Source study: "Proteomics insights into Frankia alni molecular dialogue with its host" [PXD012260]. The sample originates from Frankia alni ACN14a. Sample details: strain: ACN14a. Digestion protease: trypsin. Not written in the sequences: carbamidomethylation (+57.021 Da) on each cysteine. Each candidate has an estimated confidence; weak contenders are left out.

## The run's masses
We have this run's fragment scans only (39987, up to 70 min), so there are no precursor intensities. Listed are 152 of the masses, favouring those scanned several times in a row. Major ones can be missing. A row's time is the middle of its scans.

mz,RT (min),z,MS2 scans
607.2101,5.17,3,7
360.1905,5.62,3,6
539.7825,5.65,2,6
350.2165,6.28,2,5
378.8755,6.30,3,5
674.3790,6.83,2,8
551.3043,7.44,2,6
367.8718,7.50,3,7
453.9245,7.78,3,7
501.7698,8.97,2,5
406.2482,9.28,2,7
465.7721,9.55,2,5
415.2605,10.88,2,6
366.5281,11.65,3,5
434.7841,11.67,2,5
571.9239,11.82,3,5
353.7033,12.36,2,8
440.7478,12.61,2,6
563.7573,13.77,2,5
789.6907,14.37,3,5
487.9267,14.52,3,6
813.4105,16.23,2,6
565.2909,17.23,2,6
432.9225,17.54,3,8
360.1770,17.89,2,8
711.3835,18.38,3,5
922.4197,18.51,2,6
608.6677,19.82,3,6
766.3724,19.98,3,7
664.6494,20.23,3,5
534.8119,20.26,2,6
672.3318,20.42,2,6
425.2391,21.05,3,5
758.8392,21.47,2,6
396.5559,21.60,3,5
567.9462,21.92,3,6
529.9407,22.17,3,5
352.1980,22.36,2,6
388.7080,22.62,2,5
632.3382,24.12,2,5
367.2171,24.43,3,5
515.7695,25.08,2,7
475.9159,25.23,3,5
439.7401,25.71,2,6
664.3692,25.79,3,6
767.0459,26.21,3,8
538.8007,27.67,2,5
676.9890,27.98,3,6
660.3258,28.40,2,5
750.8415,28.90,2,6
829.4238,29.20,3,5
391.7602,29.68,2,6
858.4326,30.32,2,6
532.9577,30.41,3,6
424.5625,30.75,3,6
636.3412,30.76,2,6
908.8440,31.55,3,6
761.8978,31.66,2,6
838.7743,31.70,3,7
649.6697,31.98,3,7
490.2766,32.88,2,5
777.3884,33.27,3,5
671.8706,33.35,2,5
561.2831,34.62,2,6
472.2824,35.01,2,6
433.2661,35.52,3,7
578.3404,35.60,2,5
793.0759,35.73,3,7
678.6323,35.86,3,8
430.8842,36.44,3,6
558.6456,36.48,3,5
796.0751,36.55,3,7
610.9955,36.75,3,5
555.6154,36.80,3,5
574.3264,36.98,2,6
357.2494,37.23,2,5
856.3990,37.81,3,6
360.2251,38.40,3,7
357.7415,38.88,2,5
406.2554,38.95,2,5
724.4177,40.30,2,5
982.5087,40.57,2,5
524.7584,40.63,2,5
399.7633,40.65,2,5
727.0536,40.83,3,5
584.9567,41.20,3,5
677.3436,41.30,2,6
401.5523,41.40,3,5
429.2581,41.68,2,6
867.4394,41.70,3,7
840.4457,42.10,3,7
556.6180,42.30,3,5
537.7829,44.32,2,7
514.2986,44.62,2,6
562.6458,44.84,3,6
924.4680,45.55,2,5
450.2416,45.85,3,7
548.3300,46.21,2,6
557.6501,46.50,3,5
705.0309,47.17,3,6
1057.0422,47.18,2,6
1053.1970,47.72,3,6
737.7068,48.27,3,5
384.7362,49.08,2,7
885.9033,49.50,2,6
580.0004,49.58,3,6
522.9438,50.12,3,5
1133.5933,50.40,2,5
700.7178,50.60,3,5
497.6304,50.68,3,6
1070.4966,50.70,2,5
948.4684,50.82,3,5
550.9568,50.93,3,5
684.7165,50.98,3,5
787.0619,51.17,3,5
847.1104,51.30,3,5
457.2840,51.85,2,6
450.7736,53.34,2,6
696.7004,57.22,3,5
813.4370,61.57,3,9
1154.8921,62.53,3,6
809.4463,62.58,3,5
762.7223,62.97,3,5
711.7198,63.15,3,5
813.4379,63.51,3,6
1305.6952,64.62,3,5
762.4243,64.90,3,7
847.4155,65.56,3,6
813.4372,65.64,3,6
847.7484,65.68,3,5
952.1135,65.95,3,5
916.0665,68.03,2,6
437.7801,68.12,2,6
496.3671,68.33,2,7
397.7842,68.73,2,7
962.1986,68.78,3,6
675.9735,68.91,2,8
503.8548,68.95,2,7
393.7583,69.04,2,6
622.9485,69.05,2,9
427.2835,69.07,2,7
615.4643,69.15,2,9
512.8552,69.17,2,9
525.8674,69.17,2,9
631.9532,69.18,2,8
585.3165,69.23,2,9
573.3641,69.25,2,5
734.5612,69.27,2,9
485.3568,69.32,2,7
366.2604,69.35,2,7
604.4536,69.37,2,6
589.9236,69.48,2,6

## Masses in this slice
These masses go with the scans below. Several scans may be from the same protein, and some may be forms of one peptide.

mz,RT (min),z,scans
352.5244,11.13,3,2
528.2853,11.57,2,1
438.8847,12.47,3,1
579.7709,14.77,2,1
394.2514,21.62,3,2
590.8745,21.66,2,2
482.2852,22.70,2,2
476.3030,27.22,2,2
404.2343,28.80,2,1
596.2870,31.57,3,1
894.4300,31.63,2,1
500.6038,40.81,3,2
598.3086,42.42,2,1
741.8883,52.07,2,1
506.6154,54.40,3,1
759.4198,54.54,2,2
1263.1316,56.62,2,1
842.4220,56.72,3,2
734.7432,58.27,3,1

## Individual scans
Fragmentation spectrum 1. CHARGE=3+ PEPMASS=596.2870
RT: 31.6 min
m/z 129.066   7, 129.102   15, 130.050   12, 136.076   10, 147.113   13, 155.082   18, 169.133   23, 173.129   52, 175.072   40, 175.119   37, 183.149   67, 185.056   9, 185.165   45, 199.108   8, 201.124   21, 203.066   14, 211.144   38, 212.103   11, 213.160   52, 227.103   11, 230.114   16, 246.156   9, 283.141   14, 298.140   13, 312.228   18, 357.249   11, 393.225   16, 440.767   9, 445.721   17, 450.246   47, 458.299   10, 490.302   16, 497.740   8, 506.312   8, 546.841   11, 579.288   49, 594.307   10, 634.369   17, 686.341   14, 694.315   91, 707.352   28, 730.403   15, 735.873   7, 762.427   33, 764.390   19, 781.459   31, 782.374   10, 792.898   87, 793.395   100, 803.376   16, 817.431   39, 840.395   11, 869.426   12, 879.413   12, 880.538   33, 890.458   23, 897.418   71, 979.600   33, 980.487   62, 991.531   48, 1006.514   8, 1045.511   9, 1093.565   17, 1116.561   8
Peak assignments: [(175.072, "a2"), (175.119, "y1"), (185.056, "b2-H2O"), (203.066, "b2"), (212.103, "int. GPG"), (393.225, "y3"), (445.721, "y8++"), (450.246, "y4"), (497.740, "b12++"), (579.288, "y5"), (686.341, "y14++"), (694.315, "y6"), (735.873, "y15++"), (764.390, "y16++"), (792.898, "y17++"), (793.395, "y17++ isotope"), (840.395, "b10"), (869.426, "a11"), (879.413, "b11-H2O"), (897.418, "b11")]
Possible identities:
1) DSGGVRGPGGGPVDEGAFR (very high, 99%)
Protein: DNA polymerase III, beta chain (FRAAL1257, Q0RRA2)

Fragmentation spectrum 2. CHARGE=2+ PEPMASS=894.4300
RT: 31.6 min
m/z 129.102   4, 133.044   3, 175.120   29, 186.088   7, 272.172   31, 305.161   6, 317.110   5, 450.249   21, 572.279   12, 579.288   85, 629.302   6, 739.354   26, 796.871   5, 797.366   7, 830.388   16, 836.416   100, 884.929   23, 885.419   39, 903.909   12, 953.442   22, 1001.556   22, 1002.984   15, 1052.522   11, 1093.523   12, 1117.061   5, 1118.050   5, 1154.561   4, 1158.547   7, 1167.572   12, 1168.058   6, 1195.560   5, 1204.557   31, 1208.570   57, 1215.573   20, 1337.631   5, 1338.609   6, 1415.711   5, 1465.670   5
Peak assignments: [(175.120, "y1"), (305.161, "y2-NH3"), (317.110, "b4"), (450.249, "y4"), (572.279, "b6"), (579.288, "y5"), (629.302, "b7"), (836.416, "y18++"), (884.929, "precursor-H2O++"), (885.419, "precursor-NH3++"), (1158.547, "y12"), (1208.570, "b14"), (1215.573, "y13"), (1465.670, "b17")]
Possible identities:
1) DSGGVRGPGGGPVDEGAFR at M+1 (very high, 99%)
Protein: DNA polymerase III, beta chain (FRAAL1257, Q0RRA2)

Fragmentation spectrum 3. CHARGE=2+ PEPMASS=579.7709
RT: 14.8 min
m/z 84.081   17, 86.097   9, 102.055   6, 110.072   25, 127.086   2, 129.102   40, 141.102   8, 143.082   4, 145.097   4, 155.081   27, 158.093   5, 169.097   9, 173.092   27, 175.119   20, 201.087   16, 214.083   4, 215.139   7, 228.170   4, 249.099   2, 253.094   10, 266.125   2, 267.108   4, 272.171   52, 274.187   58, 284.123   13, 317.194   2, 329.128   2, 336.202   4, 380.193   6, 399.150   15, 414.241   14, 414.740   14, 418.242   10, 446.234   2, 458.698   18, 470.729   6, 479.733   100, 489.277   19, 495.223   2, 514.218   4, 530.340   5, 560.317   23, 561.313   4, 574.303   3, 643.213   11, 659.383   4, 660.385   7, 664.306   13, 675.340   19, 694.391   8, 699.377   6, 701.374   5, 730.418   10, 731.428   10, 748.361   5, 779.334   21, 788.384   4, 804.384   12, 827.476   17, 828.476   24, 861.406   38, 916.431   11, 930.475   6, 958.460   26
Peak assignments: [(102.055, "E immonium"), (158.093, "y1-NH3"), (173.092, "a2"), (175.119, "y1"), (201.087, "b2"), (284.123, "int. EPG"), (317.194, "y3"), (399.150, "int. PGED"), (418.242, "y4"), (470.729, "y10-H2O++"), (479.733, "y10++"), (489.277, "y5"), (560.317, "y6"), (675.340, "y7"), (804.384, "y8"), (861.406, "y9"), (958.460, "y10")]
Possible identities:
1) AEPGEDAATAAR (very high, 99%)
Protein: MutT/nudix family protein (FRAAL4909, Q0RG39)
Probably co-isolated: KVCSVSGSTPAENIRK, charge 3, m/z 578.30; its peaks: b2 228.170, y4 530.340, b5 574.303, y5 659.383, y6 730.418, y7 827.476

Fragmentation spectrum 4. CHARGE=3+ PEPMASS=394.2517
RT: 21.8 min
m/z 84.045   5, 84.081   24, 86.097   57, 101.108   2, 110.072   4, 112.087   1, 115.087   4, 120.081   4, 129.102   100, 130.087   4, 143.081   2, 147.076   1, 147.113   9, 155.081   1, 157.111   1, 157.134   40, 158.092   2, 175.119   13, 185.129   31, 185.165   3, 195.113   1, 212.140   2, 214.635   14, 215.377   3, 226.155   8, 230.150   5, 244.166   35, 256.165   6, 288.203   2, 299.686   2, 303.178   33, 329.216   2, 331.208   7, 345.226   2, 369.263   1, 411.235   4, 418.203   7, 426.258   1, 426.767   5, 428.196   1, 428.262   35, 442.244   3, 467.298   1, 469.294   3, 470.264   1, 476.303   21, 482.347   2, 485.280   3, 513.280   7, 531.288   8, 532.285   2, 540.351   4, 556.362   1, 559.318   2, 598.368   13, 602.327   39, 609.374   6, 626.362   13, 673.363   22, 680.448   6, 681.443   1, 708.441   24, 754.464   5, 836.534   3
Peak assignments: [(84.045, "E-H2O immonium"), (84.081, "K-NH3 immonium"), (86.097, "L/I immonium"), (101.108, "K immonium"), (112.087, "R-NH3 immonium"), (129.102, "y1-H2O"), (130.087, "y1-NH3"), (147.113, "y1"), (212.140, "b2-H2O"), (226.155, "y2-H2O"), (230.150, "b2"), (244.166, "y2"), (329.216, "b3"), (369.263, "int. VIR"), (426.767, "y7++"), (467.298, "y8-H2O++"), (469.294, "b8++"), (470.264, "y4"), (476.303, "y8++"), (482.347, "int. VIRL"), (540.351, "y9++")]
Possible identities:
1) TKVIRLPEPK (very high, 99%)
Protein: Small ribosomal subunit protein bS6 (rpsF, Q0RAR4)
Probably co-isolated: LAALDQR, charge 2, m/z 393.73; its peaks: y1 175.119, b2 185.129, b3 256.165, y2 303.178, y3 418.203, y4 531.288, y5 602.327, y6 673.363

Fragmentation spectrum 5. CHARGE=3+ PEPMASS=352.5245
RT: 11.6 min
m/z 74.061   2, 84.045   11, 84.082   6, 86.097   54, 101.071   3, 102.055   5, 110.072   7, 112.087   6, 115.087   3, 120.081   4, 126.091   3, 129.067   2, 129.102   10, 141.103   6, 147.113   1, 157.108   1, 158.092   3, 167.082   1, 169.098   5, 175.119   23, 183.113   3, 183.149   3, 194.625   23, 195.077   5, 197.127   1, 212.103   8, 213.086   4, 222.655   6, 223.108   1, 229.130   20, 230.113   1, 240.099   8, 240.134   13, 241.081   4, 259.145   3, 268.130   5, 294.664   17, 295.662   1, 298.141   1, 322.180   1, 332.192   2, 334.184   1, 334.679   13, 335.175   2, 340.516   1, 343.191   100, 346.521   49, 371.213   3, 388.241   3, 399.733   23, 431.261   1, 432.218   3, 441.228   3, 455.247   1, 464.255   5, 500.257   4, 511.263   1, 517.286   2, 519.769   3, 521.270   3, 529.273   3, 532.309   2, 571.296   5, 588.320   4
Peak assignments: [(84.045, "E-H2O immonium"), (86.097, "L/I immonium"), (101.071, "a1"), (102.055, "E immonium"), (112.087, "R-NH3 immonium"), (141.103, "int. PA-CO"), (157.108, "y1-H2O"), (158.092, "y1-NH3"), (169.098, "int. PA"), (175.119, "y1"), (194.625, "y3++"), (229.130, "y6+++"), (230.113, "a2"), (240.099, "b2-H2O"), (241.081, "b2-NH3"), (259.145, "y4++"), (294.664, "y5++"), (298.141, "int. PAE"), (334.184, "y6-H2O++"), (334.679, "y6-NH3++"), (343.191, "y6++"), (346.521, "precursor-H2O+++"), (371.213, "y3-NH3"), (388.241, "y3"), (399.733, "y7++"), (432.218, "b8-H2O++"), (441.228, "b8++"), (455.247, "y8-H2O++"), (464.255, "y8++"), (500.257, "y4-NH3"), (511.263, "int. PAEGR"), (517.286, "y4"), (521.270, "b5-H2O"), (571.296, "y5-NH3"), (588.320, "y5")]
Possible identities:
1) QELPAEGRR (very high, 99%)
Protein: MutT/nudix family protein (FRAAL4909, Q0RG39)

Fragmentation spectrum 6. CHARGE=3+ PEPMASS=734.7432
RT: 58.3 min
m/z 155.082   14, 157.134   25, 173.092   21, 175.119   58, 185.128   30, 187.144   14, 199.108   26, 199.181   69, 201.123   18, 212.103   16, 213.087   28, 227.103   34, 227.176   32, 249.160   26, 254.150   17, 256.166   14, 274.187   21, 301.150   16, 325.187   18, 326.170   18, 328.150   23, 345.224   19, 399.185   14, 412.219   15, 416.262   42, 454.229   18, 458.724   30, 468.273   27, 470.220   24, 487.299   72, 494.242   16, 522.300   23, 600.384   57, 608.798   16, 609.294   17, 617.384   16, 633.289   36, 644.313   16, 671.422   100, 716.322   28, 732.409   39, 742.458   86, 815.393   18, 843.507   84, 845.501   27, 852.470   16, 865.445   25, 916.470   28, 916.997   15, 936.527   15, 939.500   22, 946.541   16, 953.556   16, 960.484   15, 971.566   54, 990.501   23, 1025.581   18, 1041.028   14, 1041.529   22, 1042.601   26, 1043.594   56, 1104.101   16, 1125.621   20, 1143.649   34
Peak assignments: [(155.082, "int. TA-H2O"), (157.134, "int. AL-CO"), (173.092, "int. TA"), (175.119, "y1"), (185.128, "int. AL"), (199.108, "int. PE-CO"), (199.181, "a2"), (201.123, "int. TV"), (227.103, "int. PE"), (227.176, "b2"), (256.166, "int. AAL"), (274.187, "y2"), (301.150, "int. TAQ"), (328.150, "int. PET"), (345.224, "y3"), (399.185, "int. PETA"), (416.262, "y4"), (487.299, "y5"), (600.384, "y6"), (633.289, "int. PETAAY"), (671.422, "y7"), (742.458, "y8"), (843.507, "y9"), (953.556, "y10-H2O"), (971.566, "y10"), (1025.581, "y11-NH3"), (1042.601, "y11"), (1143.649, "y12")]
Possible identities:
1) LLPETAAYTVTAQTAALAAAVR (very high, 99%)
Protein: DNA polymerase III, beta chain (FRAAL1257, Q0RRA2)

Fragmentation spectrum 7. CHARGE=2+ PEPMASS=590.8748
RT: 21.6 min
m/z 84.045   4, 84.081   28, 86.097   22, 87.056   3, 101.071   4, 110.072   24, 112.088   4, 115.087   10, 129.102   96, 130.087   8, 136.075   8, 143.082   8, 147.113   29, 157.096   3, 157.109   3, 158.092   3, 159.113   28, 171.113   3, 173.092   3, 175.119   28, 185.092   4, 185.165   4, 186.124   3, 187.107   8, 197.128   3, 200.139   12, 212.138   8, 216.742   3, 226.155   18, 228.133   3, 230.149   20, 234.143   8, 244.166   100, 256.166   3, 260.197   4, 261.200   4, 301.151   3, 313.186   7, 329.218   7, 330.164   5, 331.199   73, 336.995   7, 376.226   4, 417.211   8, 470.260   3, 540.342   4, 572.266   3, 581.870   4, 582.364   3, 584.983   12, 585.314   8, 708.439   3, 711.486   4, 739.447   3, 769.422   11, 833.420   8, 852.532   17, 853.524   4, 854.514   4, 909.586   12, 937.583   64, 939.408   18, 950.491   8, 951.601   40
Same neutral mass as scan 4, at another charge and at about the same time. The peaks in common include scan 4's b2, b3, y1, y2 and y4.
Peak assignments: [(84.045, "E-H2O immonium"), (84.081, "K-NH3 immonium"), (86.097, "L/I immonium"), (112.088, "R-NH3 immonium"), (129.102, "y1-H2O"), (130.087, "y1-NH3"), (147.113, "y1"), (212.138, "b2-H2O"), (226.155, "y2-H2O"), (230.149, "b2"), (244.166, "y2"), (329.218, "b3"), (470.260, "y4"), (581.870, "precursor-H2O++"), (582.364, "precursor-NH3++"), (711.486, "b6"), (739.447, "y6"), (852.532, "y7"), (909.586, "a8"), (937.583, "b8"), (951.601, "y8")]
Possible identities:
1) TKVIRLPEPK (very high, 99%)
Protein: Small ribosomal subunit protein bS6 (rpsF, Q0RAR4)

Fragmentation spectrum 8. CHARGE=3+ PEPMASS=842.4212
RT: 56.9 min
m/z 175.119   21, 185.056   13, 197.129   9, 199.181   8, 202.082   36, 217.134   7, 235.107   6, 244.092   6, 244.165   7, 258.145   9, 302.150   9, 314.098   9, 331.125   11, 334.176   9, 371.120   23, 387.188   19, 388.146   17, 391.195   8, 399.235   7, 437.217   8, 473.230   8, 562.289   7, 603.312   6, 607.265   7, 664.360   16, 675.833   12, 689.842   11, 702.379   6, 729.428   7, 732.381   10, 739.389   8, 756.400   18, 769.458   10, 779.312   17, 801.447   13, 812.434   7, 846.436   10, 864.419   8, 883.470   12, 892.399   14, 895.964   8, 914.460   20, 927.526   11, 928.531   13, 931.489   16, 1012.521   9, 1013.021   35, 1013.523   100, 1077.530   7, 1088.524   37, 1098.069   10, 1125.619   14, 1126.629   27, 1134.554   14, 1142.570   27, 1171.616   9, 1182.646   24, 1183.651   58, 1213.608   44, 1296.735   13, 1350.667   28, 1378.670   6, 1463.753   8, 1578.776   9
Peak assignments: [(175.119, "y1"), (185.056, "b2-NH3"), (202.082, "b2"), (235.107, "int. YA"), (244.092, "int. NE"), (314.098, "b3-NH3"), (331.125, "b3"), (334.176, "int. GIY"), (371.120, "b4-NH3"), (388.146, "b4"), (437.217, "int. DLHA"), (603.312, "y5"), (675.833, "y12++"), (702.379, "y6"), (732.381, "y13++"), (801.447, "y7"), (846.436, "y15++"), (895.964, "y16++"), (931.489, "y17++"), (1013.021, "y18++"), (1013.523, "y9"), (1098.069, "y20++"), (1142.570, "y10"), (1213.608, "y11"), (1350.667, "y12"), (1463.753, "y13"), (1578.776, "y14")]
Possible identities:
1) SNEGIYAVIDLHAEPDVVAELDR (very high, 99%)
Protein: Small ribosomal subunit protein bS6 (rpsF, Q0RAR4)

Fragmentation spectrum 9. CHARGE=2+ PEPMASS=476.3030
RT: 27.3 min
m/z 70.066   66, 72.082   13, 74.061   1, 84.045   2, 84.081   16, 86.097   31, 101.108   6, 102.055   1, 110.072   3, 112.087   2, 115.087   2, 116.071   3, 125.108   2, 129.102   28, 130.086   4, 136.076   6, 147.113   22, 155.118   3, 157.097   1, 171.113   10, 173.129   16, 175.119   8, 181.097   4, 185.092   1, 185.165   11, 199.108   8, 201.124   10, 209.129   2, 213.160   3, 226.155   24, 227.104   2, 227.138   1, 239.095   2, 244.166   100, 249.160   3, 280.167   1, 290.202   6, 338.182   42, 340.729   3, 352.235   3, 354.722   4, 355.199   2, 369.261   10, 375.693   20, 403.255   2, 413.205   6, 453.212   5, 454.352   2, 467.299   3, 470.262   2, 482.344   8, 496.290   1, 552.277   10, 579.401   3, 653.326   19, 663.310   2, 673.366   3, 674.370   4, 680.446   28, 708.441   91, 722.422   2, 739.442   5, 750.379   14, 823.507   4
Relative to scan 4, the neutral mass is about 229.14 Da lighter. The peaks in common include that scan's y1, y2 and y4. Shifted by that mass, divided by the ion's charge: scan 4's b8++ to 354.722 (b6++ here).
Peak assignments: [(70.066, "P immonium"), (72.082, "V immonium"), (84.045, "E-H2O immonium"), (84.081, "K-NH3 immonium"), (86.097, "L/I immonium"), (101.108, "K immonium"), (102.055, "E immonium"), (112.087, "R-NH3 immonium"), (129.102, "y1-H2O"), (130.086, "y1-NH3"), (147.113, "y1"), (185.165, "a2"), (199.108, "int. PE-CO"), (213.160, "b2"), (226.155, "y2-H2O"), (227.104, "int. PE"), (227.138, "y2-NH3"), (244.166, "y2"), (290.202, "b5++"), (352.235, "b3-NH3"), (354.722, "b6++"), (355.199, "y3-H2O"), (369.261, "b3"), (403.255, "b7++"), (454.352, "a4"), (467.299, "precursor-H2O++"), (470.262, "y4"), (482.344, "b4"), (496.290, "int. RLPE"), (579.401, "b5"), (680.446, "a6"), (708.441, "b6"), (722.422, "y6-NH3"), (739.442, "y6")]
Possible identities:
1) VIRLPEPK (very high, 99%)
Protein: Small ribosomal subunit protein bS6 (rpsF, Q0RAR4)

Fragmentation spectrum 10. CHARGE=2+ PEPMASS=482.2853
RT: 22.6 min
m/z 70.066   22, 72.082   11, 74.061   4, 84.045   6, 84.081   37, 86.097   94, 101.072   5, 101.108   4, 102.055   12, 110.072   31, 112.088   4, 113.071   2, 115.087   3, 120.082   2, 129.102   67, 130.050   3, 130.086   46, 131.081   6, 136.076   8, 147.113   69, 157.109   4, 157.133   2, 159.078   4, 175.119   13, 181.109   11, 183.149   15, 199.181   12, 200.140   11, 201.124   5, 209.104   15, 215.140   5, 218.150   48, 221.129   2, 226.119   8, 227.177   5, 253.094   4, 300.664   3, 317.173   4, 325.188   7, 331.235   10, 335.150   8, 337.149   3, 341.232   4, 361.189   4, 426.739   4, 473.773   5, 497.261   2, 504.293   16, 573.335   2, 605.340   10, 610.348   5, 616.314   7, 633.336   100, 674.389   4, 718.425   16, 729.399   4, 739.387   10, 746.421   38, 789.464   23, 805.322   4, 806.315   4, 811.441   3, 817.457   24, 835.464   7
Peak assignments: [(84.045, "E-H2O immonium"), (84.081, "K-NH3 immonium"), (86.097, "L/I immonium"), (101.108, "K immonium"), (102.055, "E immonium"), (112.088, "R-NH3 immonium"), (129.102, "y1-H2O"), (130.086, "y1-NH3"), (136.076, "Y immonium"), (147.113, "y1"), (200.140, "y2-H2O"), (201.124, "y2-NH3"), (218.150, "y2"), (317.173, "b5++"), (331.235, "y3"), (341.232, "b3"), (473.773, "precursor-NH3++"), (504.293, "b4"), (605.340, "a5"), (616.314, "b5-NH3"), (633.336, "b5"), (718.425, "a6"), (729.399, "b6-NH3"), (746.421, "b6"), (789.464, "a7"), (817.457, "b7")]
Possible identities:
1) RLAYEIAK (very high, 99%)
Protein: Small ribosomal subunit protein bS6 (rpsF, Q0RAR4)

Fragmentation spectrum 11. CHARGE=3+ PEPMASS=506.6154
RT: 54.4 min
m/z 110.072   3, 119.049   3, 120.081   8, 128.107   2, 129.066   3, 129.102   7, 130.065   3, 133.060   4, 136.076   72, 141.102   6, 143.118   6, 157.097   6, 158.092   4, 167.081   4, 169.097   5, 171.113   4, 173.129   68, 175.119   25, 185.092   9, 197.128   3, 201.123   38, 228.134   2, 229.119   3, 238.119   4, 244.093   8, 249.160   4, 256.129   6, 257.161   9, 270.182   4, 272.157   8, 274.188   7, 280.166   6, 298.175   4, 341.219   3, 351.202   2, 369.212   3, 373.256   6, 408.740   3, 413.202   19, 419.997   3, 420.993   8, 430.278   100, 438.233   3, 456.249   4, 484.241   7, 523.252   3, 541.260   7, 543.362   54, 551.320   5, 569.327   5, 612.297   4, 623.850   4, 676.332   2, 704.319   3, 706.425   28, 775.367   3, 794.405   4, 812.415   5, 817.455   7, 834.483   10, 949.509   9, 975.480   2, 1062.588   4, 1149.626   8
Peak assignments: [(129.102, "int. GV-CO"), (136.076, "Y immonium"), (141.102, "int. AP-CO"), (143.118, "int. VA-CO"), (157.097, "int. GV"), (158.092, "y1-NH3"), (167.081, "int. PS-H2O"), (169.097, "int. AP"), (171.113, "int. VA"), (173.129, "a2"), (175.119, "y1"), (185.092, "int. PS"), (201.123, "b2"), (229.119, "int. LD"), (238.119, "int. APS-H2O"), (244.093, "int. DQ"), (256.129, "int. APS"), (257.161, "y2-NH3"), (270.182, "int. LGV"), (274.188, "y2"), (280.166, "int. PSL-H2O"), (298.175, "int. PSL"), (341.219, "a4"), (351.202, "b4-H2O"), (369.212, "b4"), (373.256, "y3"), (413.202, "int. PSLD"), (430.278, "y4"), (438.233, "b5-H2O"), (456.249, "b5"), (541.260, "int. PSLDQ"), (543.362, "y5"), (551.320, "b6-H2O"), (569.327, "b6"), (623.850, "y11++"), (706.425, "y6"), (794.405, "b8-H2O"), (812.415, "b8"), (817.455, "y7-NH3"), (834.483, "y7"), (949.509, "y8"), (975.480, "b9"), (1062.588, "y9"), (1149.626, "y10")]
Possible identities:
1) TVAPSLDQYLGVVR (very high, 99%)
Protein: Small ribosomal subunit protein bS6 (rpsF, Q0RAR4)

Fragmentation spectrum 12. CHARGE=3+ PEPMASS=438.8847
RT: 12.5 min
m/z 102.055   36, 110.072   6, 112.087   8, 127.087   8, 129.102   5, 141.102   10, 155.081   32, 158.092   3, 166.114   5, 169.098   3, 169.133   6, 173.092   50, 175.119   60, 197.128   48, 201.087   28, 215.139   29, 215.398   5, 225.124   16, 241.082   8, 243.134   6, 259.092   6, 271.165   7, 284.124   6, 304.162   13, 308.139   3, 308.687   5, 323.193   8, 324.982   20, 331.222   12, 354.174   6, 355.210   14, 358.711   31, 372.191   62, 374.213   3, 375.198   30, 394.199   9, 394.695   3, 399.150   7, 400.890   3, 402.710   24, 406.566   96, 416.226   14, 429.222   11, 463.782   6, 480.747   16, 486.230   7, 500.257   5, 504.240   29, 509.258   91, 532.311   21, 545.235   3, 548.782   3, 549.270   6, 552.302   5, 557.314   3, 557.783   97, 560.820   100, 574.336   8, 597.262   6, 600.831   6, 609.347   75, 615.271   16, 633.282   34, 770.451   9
Compared with scan 3, the neutral mass is about 156.11 Da heavier. Recurring here: scan 3's b2 and y1. Moved by the same mass, divided by the ion's charge: that scan's y4 to 574.336 (y5 here), y10++ to 557.783 (y11++ here).
Peak assignments: [(102.055, "E immonium"), (112.087, "R-NH3 immonium"), (158.092, "y1-NH3"), (166.114, "y2++"), (173.092, "a2"), (175.119, "y1"), (201.087, "b2"), (284.124, "int. EPG"), (323.193, "y6++"), (331.222, "y2"), (358.711, "y7++"), (372.191, "y11+++"), (399.150, "int. PGED"), (416.226, "y8++"), (480.747, "y9++"), (500.257, "y10-H2O++"), (509.258, "y10++"), (548.782, "y11-H2O++"), (549.270, "y11-NH3++"), (557.314, "y5-NH3"), (557.783, "y11++"), (574.336, "y5")]
Possible identities:
1) AEPGEDAATAARR (very high, 99%)
Protein: MutT/nudix family protein (FRAAL4909, Q0RG39)

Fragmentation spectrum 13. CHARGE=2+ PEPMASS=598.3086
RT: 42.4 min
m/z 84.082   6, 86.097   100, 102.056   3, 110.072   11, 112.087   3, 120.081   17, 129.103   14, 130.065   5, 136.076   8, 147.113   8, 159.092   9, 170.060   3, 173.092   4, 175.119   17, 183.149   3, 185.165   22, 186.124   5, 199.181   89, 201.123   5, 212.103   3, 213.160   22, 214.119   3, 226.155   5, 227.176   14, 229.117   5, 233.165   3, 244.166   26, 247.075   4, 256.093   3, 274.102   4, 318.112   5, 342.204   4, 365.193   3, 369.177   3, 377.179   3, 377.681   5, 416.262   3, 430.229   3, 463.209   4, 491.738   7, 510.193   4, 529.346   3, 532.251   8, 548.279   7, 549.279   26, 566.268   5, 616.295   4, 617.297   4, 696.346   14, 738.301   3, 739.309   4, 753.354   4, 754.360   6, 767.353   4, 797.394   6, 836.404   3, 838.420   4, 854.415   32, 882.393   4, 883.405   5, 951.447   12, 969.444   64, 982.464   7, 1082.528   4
Peak assignments: [(86.097, "L/I immonium"), (112.087, "R-NH3 immonium"), (120.081, "F immonium"), (136.076, "Y immonium"), (175.119, "y1"), (199.181, "a2"), (201.123, "int. ID-CO"), (212.103, "int. PN"), (227.176, "b2"), (229.117, "int. ID"), (256.093, "int. DGT-H2O"), (274.102, "int. DGT"), (342.204, "b3"), (532.251, "y4-NH3"), (549.279, "y4"), (696.346, "y5"), (797.394, "y6"), (836.404, "y7-H2O"), (854.415, "y7"), (969.444, "y8"), (1082.528, "y9")]
Possible identities:
1) LIDGTFPNYR (very high, 99%)
Protein: DNA polymerase III, beta chain (FRAAL1257, Q0RRA2)

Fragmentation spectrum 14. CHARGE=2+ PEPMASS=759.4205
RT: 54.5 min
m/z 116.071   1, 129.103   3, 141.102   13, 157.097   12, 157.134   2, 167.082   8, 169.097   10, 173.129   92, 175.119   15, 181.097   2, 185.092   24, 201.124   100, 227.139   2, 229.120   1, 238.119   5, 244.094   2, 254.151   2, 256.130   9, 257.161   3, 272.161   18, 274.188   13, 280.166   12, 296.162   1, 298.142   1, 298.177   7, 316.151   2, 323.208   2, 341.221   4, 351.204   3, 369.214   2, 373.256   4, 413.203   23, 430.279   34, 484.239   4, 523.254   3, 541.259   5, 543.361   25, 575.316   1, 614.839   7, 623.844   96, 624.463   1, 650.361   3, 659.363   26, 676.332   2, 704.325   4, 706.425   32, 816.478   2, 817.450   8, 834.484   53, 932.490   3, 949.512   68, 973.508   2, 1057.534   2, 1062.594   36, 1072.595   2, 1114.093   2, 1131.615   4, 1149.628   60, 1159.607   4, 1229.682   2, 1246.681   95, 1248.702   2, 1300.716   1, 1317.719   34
The same neutral mass as scan 11, in a different charge state and at about the same time. Shared peaks include scan 11's y4, y5, y6, y7, y8, y9, y10 and y11++.
Peak assignments: [(129.103, "int. GV-CO"), (141.102, "int. AP-CO"), (157.097, "int. GV"), (167.082, "int. PS-H2O"), (169.097, "int. AP"), (173.129, "a2"), (175.119, "y1"), (185.092, "int. PS"), (201.124, "b2"), (229.120, "int. LD"), (238.119, "int. APS-H2O"), (244.094, "int. DQ"), (254.151, "b3-H2O"), (256.130, "int. APS"), (257.161, "y2-NH3"), (272.161, "b3"), (274.188, "y2"), (280.166, "int. PSL-H2O"), (298.142, "int. SLD-H2O"), (298.177, "int. PSL"), (316.151, "int. SLD"), (341.221, "a4"), (351.204, "b4-H2O"), (369.214, "b4"), (373.256, "y3"), (413.203, "int. PSLD"), (430.279, "y4"), (541.259, "int. PSLDQ"), (543.361, "y5"), (575.316, "y10++"), (614.839, "y11-H2O++"), (623.844, "y11++"), (650.361, "y12-H2O++"), (659.363, "y12++"), (704.325, "int. PSLDQY"), (706.425, "y6"), (817.450, "y7-NH3"), (834.484, "y7"), (932.490, "y8-NH3"), (949.512, "y8"), (1062.594, "y9"), (1131.615, "y10-H2O"), (1149.628, "y10"), (1246.681, "y11"), (1317.719, "y12")]
Possible identities:
1) TVAPSLDQYLGVVR (very high, 99%)
Protein: Small ribosomal subunit protein bS6 (rpsF, Q0RAR4)

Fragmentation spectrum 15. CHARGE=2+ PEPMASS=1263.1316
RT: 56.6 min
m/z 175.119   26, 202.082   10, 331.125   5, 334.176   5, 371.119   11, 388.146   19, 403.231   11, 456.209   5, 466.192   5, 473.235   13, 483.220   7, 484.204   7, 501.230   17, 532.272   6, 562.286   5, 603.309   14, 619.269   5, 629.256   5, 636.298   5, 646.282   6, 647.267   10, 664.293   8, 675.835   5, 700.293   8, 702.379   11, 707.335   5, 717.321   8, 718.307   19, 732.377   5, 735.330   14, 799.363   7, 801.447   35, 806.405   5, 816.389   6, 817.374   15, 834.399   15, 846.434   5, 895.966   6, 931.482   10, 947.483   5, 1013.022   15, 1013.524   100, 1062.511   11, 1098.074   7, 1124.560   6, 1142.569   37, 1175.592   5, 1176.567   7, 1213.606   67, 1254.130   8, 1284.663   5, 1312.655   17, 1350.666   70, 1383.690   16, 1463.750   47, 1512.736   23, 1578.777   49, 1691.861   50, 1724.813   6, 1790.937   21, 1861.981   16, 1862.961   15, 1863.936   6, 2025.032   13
The same neutral mass as scan 8, in a different charge state and at about the same time. Shared peaks include scan 8's y13, y13++, y14, y15++, y16++, y17++, y18++ and y20++.
Peak assignments: [(175.119, "y1"), (202.082, "b2"), (331.125, "b3"), (334.176, "int. GIY"), (371.119, "b4-NH3"), (388.146, "b4"), (403.231, "y3"), (473.235, "a5"), (483.220, "b5-H2O"), (484.204, "b5-NH3"), (501.230, "b5"), (532.272, "y4"), (603.309, "y5"), (636.298, "a6"), (646.282, "b6-H2O"), (647.267, "b6-NH3"), (664.293, "b6"), (675.835, "y12++"), (702.379, "y6"), (707.335, "a7"), (717.321, "b7-H2O"), (718.307, "b7-NH3"), (732.377, "y13++"), (735.330, "b7"), (801.447, "y7"), (806.405, "a8"), (816.389, "b8-H2O"), (817.374, "b8-NH3"), (834.399, "b8"), (846.434, "y15++"), (895.966, "y16++"), (931.482, "y17++"), (947.483, "b9"), (1013.022, "y18++"), (1013.524, "y9"), (1062.511, "b10"), (1098.074, "y20++"), (1124.560, "y10-H2O"), (1142.569, "y10"), (1175.592, "b11"), (1213.606, "y11"), (1254.130, "precursor-H2O++"), (1284.663, "a12"), (1312.655, "b12"), (1350.666, "y12"), (1383.690, "b13"), (1463.750, "y13"), (1512.736, "b14"), (1578.777, "y14"), (1691.861, "y15"), (1724.813, "b16"), (1790.937, "y16"), (1861.981, "y17"), (2025.032, "y18")]
Possible identities:
1) SNEGIYAVIDLHAEPDVVAELDR (very high, 99%)
Protein: Small ribosomal subunit protein bS6 (rpsF, Q0RAR4)

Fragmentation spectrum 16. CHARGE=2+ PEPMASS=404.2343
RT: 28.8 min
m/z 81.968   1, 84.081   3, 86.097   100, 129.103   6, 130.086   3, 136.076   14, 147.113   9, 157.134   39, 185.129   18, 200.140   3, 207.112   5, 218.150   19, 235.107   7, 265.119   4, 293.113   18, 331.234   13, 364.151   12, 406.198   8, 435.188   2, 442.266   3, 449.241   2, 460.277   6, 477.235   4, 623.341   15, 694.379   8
Compared with scan 10, the neutral mass is about 156.10 Da lighter. The peaks in common include that scan's y1, y2 and y3. Moved by the same mass: scan 10's b3 to 185.129 (b2 here), b5 to 477.235 (b4 here).
Peak assignments: [(84.081, "K-NH3 immonium"), (86.097, "L/I immonium"), (129.103, "y1-H2O"), (130.086, "y1-NH3"), (136.076, "Y immonium"), (147.113, "y1"), (157.134, "a2"), (185.129, "b2"), (200.140, "y2-H2O"), (207.112, "int. AY-CO"), (218.150, "y2"), (235.107, "int. AY"), (265.119, "int. YE-CO"), (293.113, "int. YE"), (331.234, "y3"), (364.151, "int. AYE"), (406.198, "int. YEI"), (442.266, "y4-H2O"), (449.241, "a4"), (460.277, "y4"), (477.235, "b4"), (623.341, "y5"), (694.379, "y6")]
Possible identities:
1) LAYEIAK (very high, 99%)
Protein: Small ribosomal subunit protein bS6 (rpsF, Q0RAR4)

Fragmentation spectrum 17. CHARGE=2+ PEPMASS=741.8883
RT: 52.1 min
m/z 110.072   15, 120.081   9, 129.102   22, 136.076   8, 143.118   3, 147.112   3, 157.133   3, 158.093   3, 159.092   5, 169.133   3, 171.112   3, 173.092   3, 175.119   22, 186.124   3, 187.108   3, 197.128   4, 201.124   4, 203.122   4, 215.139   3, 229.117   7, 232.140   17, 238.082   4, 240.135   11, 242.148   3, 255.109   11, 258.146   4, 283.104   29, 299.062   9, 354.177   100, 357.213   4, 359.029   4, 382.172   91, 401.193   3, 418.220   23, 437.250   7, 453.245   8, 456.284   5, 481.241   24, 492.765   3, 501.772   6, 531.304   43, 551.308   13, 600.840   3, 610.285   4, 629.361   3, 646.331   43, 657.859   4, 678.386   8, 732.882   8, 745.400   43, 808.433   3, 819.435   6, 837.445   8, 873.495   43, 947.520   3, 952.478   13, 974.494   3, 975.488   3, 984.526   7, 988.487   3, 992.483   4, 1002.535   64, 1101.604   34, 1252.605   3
Peak assignments: [(158.093, "y1-NH3"), (159.092, "W immonium"), (175.119, "y1"), (201.124, "int. VE-CO"), (229.117, "int. VE"), (232.140, "y2"), (240.135, "int. EK-H2O"), (255.109, "a4"), (258.146, "int. EK"), (283.104, "b4"), (354.177, "a5"), (357.213, "int. VEK"), (382.172, "b5"), (401.193, "y3-NH3"), (418.220, "y3"), (437.250, "y7++"), (453.245, "a6"), (456.284, "int. VVEK"), (481.241, "b6"), (492.765, "y8-H2O++"), (501.772, "y8++"), (531.304, "y4"), (551.308, "y9++"), (600.840, "y10++"), (610.285, "b7"), (646.331, "y5"), (657.859, "y12++"), (732.882, "precursor-H2O++"), (745.400, "y6"), (819.435, "b9-H2O"), (837.445, "b9"), (873.495, "y7"), (952.478, "b10"), (984.526, "y8-H2O"), (1002.535, "y8"), (1101.604, "y9")]
Possible identities:
1) (pyro)-QGGGVVEKVDIWGR (very high, 99%)
Protein: Small ribosomal subunit protein bS6 (rpsF, Q0RAR4)

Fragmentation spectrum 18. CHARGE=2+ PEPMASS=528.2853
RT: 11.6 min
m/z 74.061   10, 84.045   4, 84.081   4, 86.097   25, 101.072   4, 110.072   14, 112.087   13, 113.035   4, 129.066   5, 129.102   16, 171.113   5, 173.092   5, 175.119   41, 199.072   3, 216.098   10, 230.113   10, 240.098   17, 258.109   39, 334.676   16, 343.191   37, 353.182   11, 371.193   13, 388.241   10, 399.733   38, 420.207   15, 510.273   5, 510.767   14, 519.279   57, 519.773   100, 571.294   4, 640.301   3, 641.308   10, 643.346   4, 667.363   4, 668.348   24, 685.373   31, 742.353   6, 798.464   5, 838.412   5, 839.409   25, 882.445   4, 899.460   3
Same neutral mass as scan 5, in a different charge state and at about the same time. Recurring here: scan 5's y1, y3, y6++ and y7++.
Peak assignments: [(84.045, "E-H2O immonium"), (86.097, "L/I immonium"), (101.072, "a1"), (112.087, "R-NH3 immonium"), (175.119, "y1"), (230.113, "a2"), (240.098, "b2-H2O"), (258.109, "b2"), (334.676, "y6-NH3++"), (343.191, "y6++"), (353.182, "b3-H2O"), (371.193, "b3"), (388.241, "y3"), (399.733, "y7++"), (519.279, "precursor-H2O++"), (519.773, "precursor-NH3++"), (571.294, "y5-NH3"), (667.363, "y6-H2O"), (668.348, "y6-NH3"), (685.373, "y6"), (798.464, "y7")]
Possible identities:
1) QELPAEGRR (high, 95%)
Protein: MutT/nudix family protein (FRAAL4909, Q0RG39)

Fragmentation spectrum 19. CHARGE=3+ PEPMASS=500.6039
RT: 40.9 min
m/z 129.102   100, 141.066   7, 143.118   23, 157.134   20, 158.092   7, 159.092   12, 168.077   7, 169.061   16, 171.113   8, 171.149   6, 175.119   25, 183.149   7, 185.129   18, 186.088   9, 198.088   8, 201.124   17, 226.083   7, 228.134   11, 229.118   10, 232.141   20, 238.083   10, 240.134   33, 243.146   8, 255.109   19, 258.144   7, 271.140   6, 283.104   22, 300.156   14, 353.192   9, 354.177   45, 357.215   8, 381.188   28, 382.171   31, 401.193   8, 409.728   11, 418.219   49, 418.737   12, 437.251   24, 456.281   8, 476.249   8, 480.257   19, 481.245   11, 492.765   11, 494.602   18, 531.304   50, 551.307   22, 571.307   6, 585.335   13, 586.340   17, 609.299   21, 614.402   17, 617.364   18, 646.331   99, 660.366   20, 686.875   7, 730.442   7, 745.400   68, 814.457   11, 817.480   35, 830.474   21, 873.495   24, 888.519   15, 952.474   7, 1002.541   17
Relative to scan 17, this peptide measures about 17.03 Da heavier. The peaks in common include scan 17's y3, y4, y5, y6, y7, y7++, y8 and y9++.
Peak assignments: [(158.092, "a2"), (159.092, "W immonium"), (168.077, "b2-H2O"), (169.061, "b2-NH3"), (175.119, "y1"), (186.088, "b2"), (201.124, "int. VE-CO"), (226.083, "b3-NH3"), (229.118, "int. VE"), (232.141, "y2"), (240.134, "int. EK-H2O"), (258.144, "int. EK"), (271.140, "int. GGGV"), (283.104, "b4-NH3"), (357.215, "int. VEK"), (381.188, "b5-H2O"), (382.171, "b5-NH3"), (401.193, "y3-NH3"), (418.219, "y3"), (418.737, "b9-H2O++"), (437.251, "y7++"), (456.281, "int. VVEK"), (476.249, "b10-H2O++"), (480.257, "b6-H2O"), (481.245, "b6-NH3"), (492.765, "y8-H2O++"), (494.602, "precursor-H2O+++"), (531.304, "y4"), (551.307, "y9++"), (609.299, "b7-H2O"), (646.331, "y5"), (745.400, "y6"), (873.495, "y7"), (952.474, "b10-NH3"), (1002.541, "y8")]
Possible identities:
1) QGGGVVEKVDIWGR (very high, 99%)
Protein: Small ribosomal subunit protein bS6 (rpsF, Q0RAR4)

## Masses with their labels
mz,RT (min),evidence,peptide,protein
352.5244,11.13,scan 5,QELPAEGRR,MutT/nudix family protein (Q0RG39)
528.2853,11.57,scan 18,QELPAEGRR,MutT/nudix family protein (Q0RG39)
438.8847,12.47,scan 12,AEPGEDAATAARR,MutT/nudix family protein (Q0RG39)
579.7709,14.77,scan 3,AEPGEDAATAAR,MutT/nudix family protein (Q0RG39)
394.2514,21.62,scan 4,TKVIRLPEPK,rpsF
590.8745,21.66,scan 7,TKVIRLPEPK,rpsF
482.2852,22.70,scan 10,RLAYEIAK,rpsF
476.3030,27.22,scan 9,VIRLPEPK,rpsF
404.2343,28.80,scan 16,LAYEIAK,rpsF
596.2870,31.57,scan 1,DSGGVRGPGGGPVDEGAFR,"DNA polymerase III, beta chain (Q0RRA2)"
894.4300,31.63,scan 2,DSGGVRGPGGGPVDEGAFR at M+1,"DNA polymerase III, beta chain (Q0RRA2)"
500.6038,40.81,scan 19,QGGGVVEKVDIWGR,rpsF
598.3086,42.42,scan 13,LIDGTFPNYR,"DNA polymerase III, beta chain (Q0RRA2)"
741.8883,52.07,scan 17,(pyro)-QGGGVVEKVDIWGR,rpsF
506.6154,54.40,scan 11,TVAPSLDQYLGVVR,rpsF
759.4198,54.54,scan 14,TVAPSLDQYLGVVR,rpsF
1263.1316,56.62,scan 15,SNEGIYAVIDLHAEPDVVAELDR,rpsF
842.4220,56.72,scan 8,SNEGIYAVIDLHAEPDVVAELDR,rpsF
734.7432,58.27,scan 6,LLPETAAYTVTAQTAALAAAVR,"DNA polymerase III, beta chain (Q0RRA2)"

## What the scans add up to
- Scans 1, 2, 6 and 13: 3 peptides of DNA polymerase III, beta chain (FRAAL1257, Q0RRA2). These scans cover residues 256-265, 267-288 and 378-396 of its 408 residues.
- Scans 3, 5, 12 and 18: 3 peptides of MutT/nudix family protein (FRAAL4909, Q0RG39). These scans cover residues 33-41 and 82-94 of its 216 residues.
- Scans 4, 7, 8, 9, 10, 11, 14, 15, 16, 17 and 19: 7 peptides of Small ribosomal subunit protein bS6 (rpsF, Q0RAR4). These scans cover residues 11-38, 40-70 and 81-90 of its 100 residues.